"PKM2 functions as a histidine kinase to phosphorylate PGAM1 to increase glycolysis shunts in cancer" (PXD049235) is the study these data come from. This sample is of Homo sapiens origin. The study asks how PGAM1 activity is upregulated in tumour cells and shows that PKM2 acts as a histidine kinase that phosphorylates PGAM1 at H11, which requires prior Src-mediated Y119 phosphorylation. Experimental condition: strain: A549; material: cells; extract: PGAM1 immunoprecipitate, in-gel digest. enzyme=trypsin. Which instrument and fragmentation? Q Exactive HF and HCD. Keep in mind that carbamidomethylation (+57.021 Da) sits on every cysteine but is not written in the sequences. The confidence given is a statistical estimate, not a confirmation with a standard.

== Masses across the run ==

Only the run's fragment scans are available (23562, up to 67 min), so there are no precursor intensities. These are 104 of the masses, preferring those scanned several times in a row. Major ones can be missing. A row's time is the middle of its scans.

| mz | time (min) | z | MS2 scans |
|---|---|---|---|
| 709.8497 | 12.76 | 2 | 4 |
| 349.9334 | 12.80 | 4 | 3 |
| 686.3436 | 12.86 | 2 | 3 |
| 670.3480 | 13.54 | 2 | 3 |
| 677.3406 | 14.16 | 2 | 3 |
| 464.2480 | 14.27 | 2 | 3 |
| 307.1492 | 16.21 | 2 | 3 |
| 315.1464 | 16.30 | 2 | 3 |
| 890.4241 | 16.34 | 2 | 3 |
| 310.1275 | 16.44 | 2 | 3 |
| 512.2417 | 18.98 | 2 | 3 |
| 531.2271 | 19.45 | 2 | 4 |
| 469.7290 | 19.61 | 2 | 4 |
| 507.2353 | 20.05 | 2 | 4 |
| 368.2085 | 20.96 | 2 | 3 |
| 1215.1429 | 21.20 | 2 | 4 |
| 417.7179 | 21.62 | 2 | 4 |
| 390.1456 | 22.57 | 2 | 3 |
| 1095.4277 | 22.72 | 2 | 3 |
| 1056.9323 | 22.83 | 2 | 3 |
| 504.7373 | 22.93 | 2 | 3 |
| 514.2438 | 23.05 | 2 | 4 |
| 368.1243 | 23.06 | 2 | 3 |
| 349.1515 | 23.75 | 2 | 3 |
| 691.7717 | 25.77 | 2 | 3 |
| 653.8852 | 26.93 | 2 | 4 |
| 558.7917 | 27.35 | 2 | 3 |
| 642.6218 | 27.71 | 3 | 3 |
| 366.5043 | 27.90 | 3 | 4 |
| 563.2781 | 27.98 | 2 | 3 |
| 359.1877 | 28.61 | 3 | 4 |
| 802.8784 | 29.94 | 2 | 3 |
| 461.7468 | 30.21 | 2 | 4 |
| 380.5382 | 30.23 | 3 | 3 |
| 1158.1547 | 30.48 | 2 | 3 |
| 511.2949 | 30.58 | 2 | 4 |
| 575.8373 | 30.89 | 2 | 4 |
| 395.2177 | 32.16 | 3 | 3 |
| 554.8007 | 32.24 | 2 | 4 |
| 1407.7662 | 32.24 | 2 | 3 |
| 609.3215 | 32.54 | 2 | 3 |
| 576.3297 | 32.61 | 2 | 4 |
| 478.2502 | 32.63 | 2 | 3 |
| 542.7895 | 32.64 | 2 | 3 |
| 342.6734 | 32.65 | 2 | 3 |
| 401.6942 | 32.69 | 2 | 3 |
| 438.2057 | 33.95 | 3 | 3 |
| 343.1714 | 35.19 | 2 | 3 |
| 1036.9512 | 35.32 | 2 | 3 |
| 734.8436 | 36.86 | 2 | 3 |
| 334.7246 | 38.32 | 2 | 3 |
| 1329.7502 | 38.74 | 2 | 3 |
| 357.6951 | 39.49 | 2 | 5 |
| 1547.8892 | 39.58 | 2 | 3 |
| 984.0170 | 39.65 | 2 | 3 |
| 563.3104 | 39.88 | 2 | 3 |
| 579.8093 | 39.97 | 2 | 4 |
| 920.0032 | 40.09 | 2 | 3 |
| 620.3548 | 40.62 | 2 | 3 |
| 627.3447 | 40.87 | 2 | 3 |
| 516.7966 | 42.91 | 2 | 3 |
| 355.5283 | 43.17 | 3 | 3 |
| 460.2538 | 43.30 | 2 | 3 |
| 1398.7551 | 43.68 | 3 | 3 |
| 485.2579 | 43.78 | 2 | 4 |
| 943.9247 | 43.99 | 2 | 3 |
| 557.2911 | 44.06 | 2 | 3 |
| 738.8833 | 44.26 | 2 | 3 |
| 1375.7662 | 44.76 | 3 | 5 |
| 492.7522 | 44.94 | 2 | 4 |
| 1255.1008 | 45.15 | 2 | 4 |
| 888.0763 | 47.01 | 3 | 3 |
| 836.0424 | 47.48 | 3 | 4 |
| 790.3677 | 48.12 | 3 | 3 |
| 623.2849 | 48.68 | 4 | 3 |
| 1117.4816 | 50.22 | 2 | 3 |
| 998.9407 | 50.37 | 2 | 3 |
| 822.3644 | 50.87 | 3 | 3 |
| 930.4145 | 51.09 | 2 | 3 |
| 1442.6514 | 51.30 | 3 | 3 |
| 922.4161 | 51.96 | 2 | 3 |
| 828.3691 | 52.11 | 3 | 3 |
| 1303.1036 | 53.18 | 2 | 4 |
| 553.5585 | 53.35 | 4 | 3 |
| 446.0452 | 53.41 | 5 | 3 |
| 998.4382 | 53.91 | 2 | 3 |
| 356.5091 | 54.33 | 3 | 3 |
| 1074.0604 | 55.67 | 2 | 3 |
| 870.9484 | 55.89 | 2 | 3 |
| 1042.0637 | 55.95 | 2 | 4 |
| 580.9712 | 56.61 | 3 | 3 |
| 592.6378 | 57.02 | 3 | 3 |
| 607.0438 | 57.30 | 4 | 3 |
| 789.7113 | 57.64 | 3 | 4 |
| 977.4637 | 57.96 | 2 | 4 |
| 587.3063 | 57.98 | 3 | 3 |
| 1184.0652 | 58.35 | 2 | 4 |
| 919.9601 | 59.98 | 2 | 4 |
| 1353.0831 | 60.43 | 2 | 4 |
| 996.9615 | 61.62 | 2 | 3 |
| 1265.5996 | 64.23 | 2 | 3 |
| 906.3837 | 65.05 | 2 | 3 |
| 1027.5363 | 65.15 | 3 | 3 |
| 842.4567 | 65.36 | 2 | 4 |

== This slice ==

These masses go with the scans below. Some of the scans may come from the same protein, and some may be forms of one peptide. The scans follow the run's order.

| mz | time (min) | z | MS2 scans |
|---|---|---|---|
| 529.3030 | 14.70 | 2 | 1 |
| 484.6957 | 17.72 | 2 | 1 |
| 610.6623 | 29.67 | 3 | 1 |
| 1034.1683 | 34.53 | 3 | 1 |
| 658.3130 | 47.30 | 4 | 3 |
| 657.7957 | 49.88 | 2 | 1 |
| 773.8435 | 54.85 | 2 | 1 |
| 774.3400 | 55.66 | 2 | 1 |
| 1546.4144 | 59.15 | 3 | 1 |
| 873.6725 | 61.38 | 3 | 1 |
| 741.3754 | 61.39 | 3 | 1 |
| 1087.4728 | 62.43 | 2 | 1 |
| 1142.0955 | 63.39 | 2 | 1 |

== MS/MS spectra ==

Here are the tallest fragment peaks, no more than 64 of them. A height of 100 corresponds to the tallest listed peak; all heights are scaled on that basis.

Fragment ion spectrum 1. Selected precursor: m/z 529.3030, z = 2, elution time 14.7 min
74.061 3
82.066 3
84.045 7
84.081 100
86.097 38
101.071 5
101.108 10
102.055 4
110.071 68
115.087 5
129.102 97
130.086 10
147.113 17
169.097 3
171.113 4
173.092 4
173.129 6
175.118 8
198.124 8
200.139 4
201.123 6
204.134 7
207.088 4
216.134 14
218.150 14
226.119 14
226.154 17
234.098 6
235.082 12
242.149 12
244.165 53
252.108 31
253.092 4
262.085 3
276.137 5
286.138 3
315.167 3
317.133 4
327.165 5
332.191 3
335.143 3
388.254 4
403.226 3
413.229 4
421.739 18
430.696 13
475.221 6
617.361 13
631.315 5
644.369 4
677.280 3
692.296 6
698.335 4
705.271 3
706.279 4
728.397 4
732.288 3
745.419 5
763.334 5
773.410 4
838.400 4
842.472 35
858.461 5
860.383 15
Peptide call: SKPQTQGLAK 99%
Protein: Proto-oncogene tyrosine-protein kinase Src (SRC, P12931)
Ions assigned:
74.061 → immonium T
84.045 → immonium Q-NH3
84.081 → immonium K-NH3
86.097 → immonium L/I
101.071 → immonium Q
101.108 → immonium K
129.102 → y1-H2O+
130.086 → y1-NH3+
147.113 → y1+
198.124 → b2-H2O+
200.139 → y2-H2O+
201.123 → y2-NH3+
216.134 → b2+
218.150 → y2+
242.149 → GLA internal
327.165 → b6-NH3++
388.254 → y4+
413.229 → y8-NH3++
421.739 → y8++
617.361 → y6+
728.397 → y7-NH3+
745.419 → y7+
842.472 → y8+

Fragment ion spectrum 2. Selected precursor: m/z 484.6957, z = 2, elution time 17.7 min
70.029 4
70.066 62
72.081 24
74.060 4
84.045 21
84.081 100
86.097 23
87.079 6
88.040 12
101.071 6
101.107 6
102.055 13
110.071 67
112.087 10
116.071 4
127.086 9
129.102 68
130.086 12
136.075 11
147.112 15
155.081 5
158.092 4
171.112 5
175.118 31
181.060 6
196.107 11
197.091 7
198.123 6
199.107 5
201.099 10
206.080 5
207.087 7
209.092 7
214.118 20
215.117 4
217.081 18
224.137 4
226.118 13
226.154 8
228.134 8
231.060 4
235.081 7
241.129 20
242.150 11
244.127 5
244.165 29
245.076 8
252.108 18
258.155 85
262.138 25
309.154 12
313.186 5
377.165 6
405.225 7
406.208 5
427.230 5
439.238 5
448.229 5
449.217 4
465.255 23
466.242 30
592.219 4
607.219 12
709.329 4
Peptide call: FP[Oxidation]TDDDDK 40%
Protein: Trypsin (P00761, Sus scrofa), a common contaminant, if the peptide is right
Ions assigned:
70.066 → immonium P
74.060 → immonium T
84.081 → immonium K-NH3
88.040 → immonium D
101.107 → immonium K
129.102 → y1-H2O+
130.086 → y1-NH3+
147.112 → y1+
244.127 → y2-H2O+
262.138 → y2+
377.165 → y3+
592.219 → b5+
607.219 → y5+

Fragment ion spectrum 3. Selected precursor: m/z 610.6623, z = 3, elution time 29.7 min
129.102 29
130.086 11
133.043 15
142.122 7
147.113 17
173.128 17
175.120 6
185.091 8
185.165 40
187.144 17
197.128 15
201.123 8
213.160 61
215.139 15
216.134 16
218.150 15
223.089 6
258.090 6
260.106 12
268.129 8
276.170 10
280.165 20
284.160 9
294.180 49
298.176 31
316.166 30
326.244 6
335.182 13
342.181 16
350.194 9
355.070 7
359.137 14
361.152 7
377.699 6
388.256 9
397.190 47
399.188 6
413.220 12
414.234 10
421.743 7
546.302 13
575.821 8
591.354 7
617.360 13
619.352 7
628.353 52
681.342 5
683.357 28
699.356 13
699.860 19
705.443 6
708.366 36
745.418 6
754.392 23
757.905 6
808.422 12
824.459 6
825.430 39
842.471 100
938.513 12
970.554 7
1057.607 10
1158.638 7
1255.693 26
Against scan 1, the neutral mass is about 772.37 Da heavier. Recurring here: scan 1's y1+, y2+, y4+, y6+, y7+, y8+ and y8++.
Peptide call: LTTVCPTSKPQTQGLAK 99%
Protein: Proto-oncogene tyrosine-protein kinase Src (SRC, P12931)
Ions assigned:
129.102 → y1-H2O+
130.086 → y1-NH3+
133.043 → immonium C(cam)
147.113 → y1+
187.144 → a2+
197.128 → b2-H2O+
201.123 → y2-NH3+
215.139 → b2+
216.134 → SK internal
218.150 → y2+
258.090 → CP internal
260.106 → VC internal
298.176 → b3-H2O+
359.137 → CPT internal
361.152 → TVC internal
388.256 → y4+
413.220 → y8-NH3++
414.234 → PTSK internal
421.743 → y8++
617.360 → y6+
619.352 → y12-H2O++
628.353 → y12++
699.356 → y13-H2O++
699.860 → y13-NH3++
708.366 → y13++
745.418 → y7+
757.905 → y14++
808.422 → y15++
824.459 → y8-H2O+
842.471 → y8+
970.554 → y9+
1057.607 → y10+
1158.638 → y11+
1255.693 → y12+

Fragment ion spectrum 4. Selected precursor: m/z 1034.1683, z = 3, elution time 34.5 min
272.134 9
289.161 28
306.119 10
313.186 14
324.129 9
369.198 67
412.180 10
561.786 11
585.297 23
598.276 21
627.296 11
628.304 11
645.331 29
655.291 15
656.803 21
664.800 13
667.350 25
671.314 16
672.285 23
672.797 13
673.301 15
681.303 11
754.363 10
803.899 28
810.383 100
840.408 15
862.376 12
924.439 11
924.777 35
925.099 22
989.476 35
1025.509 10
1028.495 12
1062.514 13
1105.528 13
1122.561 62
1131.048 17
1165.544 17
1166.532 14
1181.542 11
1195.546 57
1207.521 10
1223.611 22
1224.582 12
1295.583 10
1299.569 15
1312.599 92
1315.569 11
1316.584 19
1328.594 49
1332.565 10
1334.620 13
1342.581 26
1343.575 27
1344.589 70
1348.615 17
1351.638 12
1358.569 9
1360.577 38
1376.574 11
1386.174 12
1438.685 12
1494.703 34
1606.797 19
Peptide call: SLEPAENVHGAGGGAFPASQTPSKPASADGHR 90%
Protein: Proto-oncogene tyrosine-protein kinase Src (SRC, P12931)
Ions assigned:
313.186 → PSK internal
369.198 → y3+
412.180 → PAEN internal
561.786 → y11++
627.296 → b6+
803.899 → y16++
810.383 → y8+
840.408 → b8+
924.439 → y29+++
924.777 → y29+++ iso1
989.476 → y21-H2O++
1025.509 → y10+
1028.495 → parent-NH3+++
1062.514 → y23++
1105.528 → b11+
1122.561 → y11+
1131.048 → y24++
1223.611 → y12+
1386.174 → y29++
1438.685 → y14+
1494.703 → b16+
1606.797 → y16+

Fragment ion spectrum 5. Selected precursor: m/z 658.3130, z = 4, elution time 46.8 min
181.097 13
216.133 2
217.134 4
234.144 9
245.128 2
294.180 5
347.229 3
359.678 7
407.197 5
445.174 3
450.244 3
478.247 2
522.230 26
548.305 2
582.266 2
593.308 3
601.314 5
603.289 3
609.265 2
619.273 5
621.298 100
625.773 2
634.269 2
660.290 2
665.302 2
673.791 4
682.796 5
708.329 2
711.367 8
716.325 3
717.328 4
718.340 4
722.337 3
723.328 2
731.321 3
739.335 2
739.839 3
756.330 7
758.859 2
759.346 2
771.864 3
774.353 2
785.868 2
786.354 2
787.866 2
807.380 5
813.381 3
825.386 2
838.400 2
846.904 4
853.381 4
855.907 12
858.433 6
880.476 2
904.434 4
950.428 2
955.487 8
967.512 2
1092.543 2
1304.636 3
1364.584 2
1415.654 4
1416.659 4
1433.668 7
Peptide call: none found

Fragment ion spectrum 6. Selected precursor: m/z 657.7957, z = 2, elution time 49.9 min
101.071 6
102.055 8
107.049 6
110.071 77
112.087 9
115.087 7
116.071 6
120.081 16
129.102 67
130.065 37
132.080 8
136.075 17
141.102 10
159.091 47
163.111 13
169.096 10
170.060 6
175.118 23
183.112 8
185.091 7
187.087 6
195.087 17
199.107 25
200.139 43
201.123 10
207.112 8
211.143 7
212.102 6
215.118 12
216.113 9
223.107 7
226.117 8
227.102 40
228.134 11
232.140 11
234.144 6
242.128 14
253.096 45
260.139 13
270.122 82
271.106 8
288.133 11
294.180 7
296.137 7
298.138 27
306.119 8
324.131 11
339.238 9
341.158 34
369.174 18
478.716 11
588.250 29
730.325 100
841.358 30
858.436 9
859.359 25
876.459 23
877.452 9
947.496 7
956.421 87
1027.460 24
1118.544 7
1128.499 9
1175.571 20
Peptide call: WTAPEAALY[Phospho]GR 99%
Protein: Proto-oncogene tyrosine-protein kinase Src (SRC, P12931) (or a close relative)
Ions assigned:
102.055 → immonium E
112.087 → immonium R-NH3
136.075 → immonium Y
141.102 → AP-CO internal
159.091 → immonium W
169.096 → AP internal
175.118 → y1+
199.107 → PE-CO internal
227.102 → PE internal
232.140 → y2+
260.139 → a2+
270.122 → b2-H2O+
288.133 → b2+
298.138 → APE internal
341.158 → b3-H2O+
369.174 → APEA internal
478.716 → y8++
588.250 → y4+
730.325 → y6+
841.358 → y7-H2O+
859.359 → y7+
956.421 → y8+
1027.460 → y9+
1128.499 → y10+

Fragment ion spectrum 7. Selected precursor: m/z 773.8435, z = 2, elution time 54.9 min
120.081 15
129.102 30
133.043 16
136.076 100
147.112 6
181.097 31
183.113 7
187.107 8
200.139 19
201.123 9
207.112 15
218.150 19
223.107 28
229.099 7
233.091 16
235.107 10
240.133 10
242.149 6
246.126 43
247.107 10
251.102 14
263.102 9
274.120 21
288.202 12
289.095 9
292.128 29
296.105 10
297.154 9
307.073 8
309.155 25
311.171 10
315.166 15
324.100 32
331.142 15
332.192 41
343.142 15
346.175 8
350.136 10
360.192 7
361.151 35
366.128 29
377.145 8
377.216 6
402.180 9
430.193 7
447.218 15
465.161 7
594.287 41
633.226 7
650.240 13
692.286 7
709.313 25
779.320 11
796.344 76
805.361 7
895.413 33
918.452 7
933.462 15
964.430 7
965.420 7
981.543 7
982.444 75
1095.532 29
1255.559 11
Peptide call: GAYCLSVSDFDNAK 99%
Protein: Proto-oncogene tyrosine-protein kinase Src (SRC, P12931)
Ions assigned:
120.081 → immonium F
129.102 → y1-H2O+
133.043 → immonium C(cam)
136.076 → immonium Y
147.112 → y1+
187.107 → SV internal
200.139 → y2-H2O+
201.123 → y2-NH3+
207.112 → AY-CO internal
218.150 → y2+
235.107 → AY internal
263.102 → DF internal
274.120 → b3-H2O+
292.128 → b3+
296.105 → YC-CO internal
315.166 → y3-NH3+
324.100 → YC internal
332.192 → y3+
343.142 → CLS-H2O internal
350.136 → SDF internal
361.151 → CLS internal
377.145 → FDN internal
430.193 → y4-NH3+
447.218 → y4+
465.161 → SDFD internal
594.287 → y5+
692.286 → y6-NH3+
709.313 → y6+
779.320 → y7-NH3+
796.344 → y7+
895.413 → y8+
964.430 → y9-H2O+
965.420 → y9-NH3+
982.444 → y9+
1095.532 → y10+
1255.559 → y11+

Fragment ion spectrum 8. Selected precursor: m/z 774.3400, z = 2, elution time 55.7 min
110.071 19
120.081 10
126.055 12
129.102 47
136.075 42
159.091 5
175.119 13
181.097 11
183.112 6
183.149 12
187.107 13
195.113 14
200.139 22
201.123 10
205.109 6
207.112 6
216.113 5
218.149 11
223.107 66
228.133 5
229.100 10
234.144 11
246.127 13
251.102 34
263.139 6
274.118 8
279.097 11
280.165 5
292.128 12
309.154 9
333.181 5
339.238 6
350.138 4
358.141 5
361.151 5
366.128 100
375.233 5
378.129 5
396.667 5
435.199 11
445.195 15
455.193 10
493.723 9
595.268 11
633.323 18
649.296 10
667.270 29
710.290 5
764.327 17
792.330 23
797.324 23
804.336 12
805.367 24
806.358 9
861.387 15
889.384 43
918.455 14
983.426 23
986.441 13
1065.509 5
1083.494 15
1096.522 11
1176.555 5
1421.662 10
Against scan 7, the neutral mass is about 0.99 Da heavier. Recurring here: scan 7's b3+ and y2+. Shifted by that mass: scan 7's y3+ to 333.181, y5+ to 595.268, y6+ to 710.290, y7+ to 797.324, y9+ to 983.426.
Peptide call: GAYCLSVSDFDN[Deamidated]AK 99%
Protein: Proto-oncogene tyrosine-protein kinase Src (SRC, P12931)
Ions assigned:
120.081 → immonium F
129.102 → y1-H2O+
136.075 → immonium Y
200.139 → y2-H2O+
201.123 → y2-NH3+
218.149 → y2+
274.118 → b3-H2O+
292.128 → b3+
333.181 → y3+
595.268 → y5+
710.290 → y6+
797.324 → y7+
983.426 → y9+
1096.522 → y10+

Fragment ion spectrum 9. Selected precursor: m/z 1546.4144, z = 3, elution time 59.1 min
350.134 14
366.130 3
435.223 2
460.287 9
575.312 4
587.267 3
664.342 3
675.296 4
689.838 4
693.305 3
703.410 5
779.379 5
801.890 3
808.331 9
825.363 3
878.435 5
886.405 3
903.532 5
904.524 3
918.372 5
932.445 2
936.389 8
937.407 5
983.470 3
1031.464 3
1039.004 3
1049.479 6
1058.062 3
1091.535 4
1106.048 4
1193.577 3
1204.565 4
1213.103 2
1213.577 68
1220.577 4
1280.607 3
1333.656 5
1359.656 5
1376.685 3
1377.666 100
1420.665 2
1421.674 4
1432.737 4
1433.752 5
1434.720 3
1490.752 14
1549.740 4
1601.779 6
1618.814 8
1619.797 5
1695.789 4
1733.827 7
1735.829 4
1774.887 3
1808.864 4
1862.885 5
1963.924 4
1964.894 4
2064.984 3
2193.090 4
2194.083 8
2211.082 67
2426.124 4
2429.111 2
Peptide call: LGEHNIDVLEGNEQFINAAKIIT[Phospho]HPNFNGNT[Phospho]LDNDIMLIK at M+2 35% / LGEHNIDVLEGNEQFINAAKIIT[Phospho]HPNFN[Deamidated]GNT[Phospho]LDNDIMLIK at M+1 15%
Either deamidation, or the instrument picked a heavier isotope.
Protein: Trypsin (P00761, Sus scrofa), a common contaminant, if the peptide is right
Ions assigned, taking the likeliest candidate:
664.342 → b6+
779.379 → b7+
878.435 → b8+
1420.665 → b13+
1421.674 → b13+ iso1
1695.789 → b15+
1808.864 → b16+
2064.984 → b19+
2193.090 → b20+
2194.083 → b20+ iso1

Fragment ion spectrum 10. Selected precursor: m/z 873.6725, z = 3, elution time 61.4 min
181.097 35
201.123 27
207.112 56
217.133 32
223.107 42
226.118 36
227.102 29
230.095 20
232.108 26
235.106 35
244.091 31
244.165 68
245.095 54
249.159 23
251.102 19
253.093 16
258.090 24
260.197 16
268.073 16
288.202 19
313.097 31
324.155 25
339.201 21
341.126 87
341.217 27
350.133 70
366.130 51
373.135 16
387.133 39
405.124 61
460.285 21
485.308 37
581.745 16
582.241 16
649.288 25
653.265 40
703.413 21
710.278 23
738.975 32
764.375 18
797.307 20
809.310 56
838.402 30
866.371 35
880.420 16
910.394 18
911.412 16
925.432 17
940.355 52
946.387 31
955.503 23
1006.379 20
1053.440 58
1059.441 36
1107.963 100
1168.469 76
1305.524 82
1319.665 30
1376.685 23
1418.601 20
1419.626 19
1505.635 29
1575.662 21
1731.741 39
Peptide call: M[Oxidation]PCPPECPESLHDLMCQCWR 90%
Protein: Proto-oncogene tyrosine-protein kinase Src (SRC, P12931)
Ions assigned:
181.097 → b2-CH4SO+
245.095 → b2+
324.155 → PPE internal
341.126 → b3-CH4SO+
387.133 → PEC internal
405.124 → b3+
649.288 → y4+
653.265 → y9++
710.278 → PPECPE internal
738.975 → y17+++
809.310 → y5+
866.371 → y13++
940.355 → y6+
946.387 → y14++
1053.440 → y7+
1059.441 → y16++
1107.963 → y17++
1168.469 → y8+
1305.524 → y9+
1418.601 → y10+
1505.635 → y11+
1731.741 → y13+

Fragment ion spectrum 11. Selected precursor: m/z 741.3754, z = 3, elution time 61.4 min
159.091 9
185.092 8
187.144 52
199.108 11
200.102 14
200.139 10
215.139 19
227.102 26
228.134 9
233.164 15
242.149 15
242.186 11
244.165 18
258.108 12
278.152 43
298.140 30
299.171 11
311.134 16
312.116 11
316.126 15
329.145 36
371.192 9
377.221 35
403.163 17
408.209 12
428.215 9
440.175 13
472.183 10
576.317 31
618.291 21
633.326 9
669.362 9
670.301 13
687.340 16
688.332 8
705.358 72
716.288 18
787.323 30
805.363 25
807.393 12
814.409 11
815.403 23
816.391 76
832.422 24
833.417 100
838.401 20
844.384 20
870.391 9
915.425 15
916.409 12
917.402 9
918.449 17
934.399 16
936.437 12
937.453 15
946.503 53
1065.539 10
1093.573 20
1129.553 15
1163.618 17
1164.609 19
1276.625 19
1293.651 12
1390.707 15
Peptide call: TLKPGTM[Oxidation]SPEAFLQEAQVMK 95% / TLKP[Oxidation]GTMSPEAFLQEAQVMK 5%
The peaks do not settle the modification site.
Protein: Proto-oncogene tyrosine-protein kinase Src (SRC, P12931)
Ions assigned, taking the likeliest candidate:
185.092 → SP internal
187.144 → a2+
199.108 → PE-CO internal
200.102 → AQ internal
200.139 → QV-CO internal
215.139 → b2+
227.102 → PE internal
228.134 → QV internal
242.149 → LQ internal
242.186 → LK internal
258.108 → QE internal
278.152 → y2+
298.140 → PEA internal
299.171 → AQV internal
311.134 → QEA-H2O internal
329.145 → QEA internal
371.192 → LQE internal
377.221 → y3+
403.163 → PGTM[Oxidation] internal
428.215 → EAQV internal
576.317 → y5+
688.332 → y6-NH3+
705.358 → y6+
814.409 → b8-H2O+
815.403 → b8-NH3+
816.391 → y7-NH3+
832.422 → b8+
833.417 → y7+
946.503 → y8+
1093.573 → y9+
1129.553 → b11+
1164.609 → y10+
1276.625 → b12+
1293.651 → y11+
1390.707 → y12+

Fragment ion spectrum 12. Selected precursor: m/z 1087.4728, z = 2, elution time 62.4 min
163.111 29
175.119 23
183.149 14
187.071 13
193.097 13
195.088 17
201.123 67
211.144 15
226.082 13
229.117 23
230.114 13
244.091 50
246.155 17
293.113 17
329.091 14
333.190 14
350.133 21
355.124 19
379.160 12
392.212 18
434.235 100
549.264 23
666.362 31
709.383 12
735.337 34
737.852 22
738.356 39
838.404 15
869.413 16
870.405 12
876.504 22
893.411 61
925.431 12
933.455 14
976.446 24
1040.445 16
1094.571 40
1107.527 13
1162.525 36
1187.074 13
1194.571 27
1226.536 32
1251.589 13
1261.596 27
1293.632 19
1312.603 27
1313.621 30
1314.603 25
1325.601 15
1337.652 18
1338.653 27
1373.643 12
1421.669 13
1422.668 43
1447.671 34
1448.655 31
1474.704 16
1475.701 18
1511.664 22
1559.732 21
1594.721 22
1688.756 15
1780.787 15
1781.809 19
Peptide call: LGQGCFGEVWM[Oxidation]GTWN[Deamidated]GTTR 98%
Protein: Proto-oncogene tyrosine-protein kinase Src (SRC, P12931)
Ions assigned:
175.119 → y1+
434.235 → y4+
549.264 → y5+
735.337 → y6+
893.411 → y8+
976.446 → y9-CH4SO+
1040.445 → y9+
1162.525 → y10-CH4SO+
1226.536 → y10+
1261.596 → y11-CH4SO+
1325.601 → y11+
1511.664 → y13+
1594.721 → y14-CH4SO+

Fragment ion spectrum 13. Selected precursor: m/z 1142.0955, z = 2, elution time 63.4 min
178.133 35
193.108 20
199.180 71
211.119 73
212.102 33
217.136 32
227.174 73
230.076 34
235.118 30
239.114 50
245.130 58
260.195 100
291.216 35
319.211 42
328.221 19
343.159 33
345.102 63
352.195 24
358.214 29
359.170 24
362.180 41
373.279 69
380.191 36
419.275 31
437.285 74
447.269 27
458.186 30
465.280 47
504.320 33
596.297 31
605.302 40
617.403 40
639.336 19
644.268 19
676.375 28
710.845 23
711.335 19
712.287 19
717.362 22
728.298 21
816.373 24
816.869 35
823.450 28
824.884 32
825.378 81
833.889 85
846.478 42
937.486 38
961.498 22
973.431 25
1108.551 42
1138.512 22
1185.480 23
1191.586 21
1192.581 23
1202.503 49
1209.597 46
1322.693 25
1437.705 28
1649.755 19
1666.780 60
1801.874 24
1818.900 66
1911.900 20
Peptide call: IITHPNFNGNTLDNDIMLIK 99%
Protein: Trypsin (P00761, Sus scrofa), a common contaminant
Ions assigned:
199.180 → a2+
211.119 → TH-CO internal
212.102 → PN internal
217.136 → IM-CO internal
227.174 → b2+
230.076 → DN internal
235.118 → HP internal
239.114 → TH internal
245.130 → IM internal
260.195 → y2+
328.221 → b3+
343.159 → LDN internal
345.102 → DND internal
352.195 → ITH internal
358.214 → IML internal
359.170 → PNF internal
373.279 → y3+
437.285 → a4+
447.269 → b4-H2O+
458.186 → LDND internal
465.280 → b4+
504.320 → y4+
596.297 → b11-H2O++
605.302 → b11++
617.403 → y5+
676.375 → b6+
710.845 → b13-NH3++
823.450 → b7+
824.884 → b15-H2O++
825.378 → b15-NH3++
833.889 → b15++
846.478 → y7+
937.486 → b8+
961.498 → y8+
1108.551 → b10+
1191.586 → b11-H2O+
1192.581 → b11-H2O+ iso1
1209.597 → b11+
1437.705 → b13+
1649.755 → b15-NH3+
1666.780 → b15+
1801.874 → y16-NH3+
1818.900 → y16+

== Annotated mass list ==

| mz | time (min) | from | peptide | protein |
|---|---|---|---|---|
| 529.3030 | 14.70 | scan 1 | SKPQTQGLAK | SRC |
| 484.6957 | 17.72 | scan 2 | FP[Oxidation]TDDDDK (only a guess) | Trypsin (P00761) of Sus scrofa, a contaminant, if the peptide is right |
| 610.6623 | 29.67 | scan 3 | LTTVCPTSKPQTQGLAK | SRC |
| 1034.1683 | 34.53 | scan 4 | SLEPAENVHGAGGGAFPASQTPSKPASADGHR | SRC |
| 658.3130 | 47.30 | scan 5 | unknown | - |
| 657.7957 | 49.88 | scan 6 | WTAPEAALY[Phospho]GR | SRC (or a close relative) |
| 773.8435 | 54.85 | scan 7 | GAYCLSVSDFDNAK | SRC |
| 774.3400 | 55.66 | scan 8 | GAYCLSVSDFDN[Deamidated]AK | SRC |
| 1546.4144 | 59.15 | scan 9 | LGEHNIDVLEGNEQFINAAKIIT[Phospho]HPNFNGNT[Phospho]LDNDIMLIK at M+2 (only a guess) | Trypsin (P00761) of Sus scrofa, a contaminant, if the peptide is right |
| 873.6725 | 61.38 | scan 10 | M[Oxidation]PCPPECPESLHDLMCQCWR | SRC |
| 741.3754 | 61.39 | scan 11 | TLKPGTM[Oxidation]SPEAFLQEAQVMK (site uncertain) | SRC |
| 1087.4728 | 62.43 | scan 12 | LGQGCFGEVWM[Oxidation]GTWN[Deamidated]GTTR | SRC |
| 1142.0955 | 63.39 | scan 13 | IITHPNFNGNTLDNDIMLIK | Trypsin (P00761) of Sus scrofa, a contaminant |

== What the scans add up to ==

- Scans 1, 3, 4, 6, 7, 8, 10, 11 and 12: 8 peptides of Proto-oncogene tyrosine-protein kinase Src (SRC, P12931). These scans cover residues 17-48, 185-198, 244-260, 276-294, 299-318, 431-441 and 484-503 of its 536 residues. 1 of the peptides could also come from a close relative.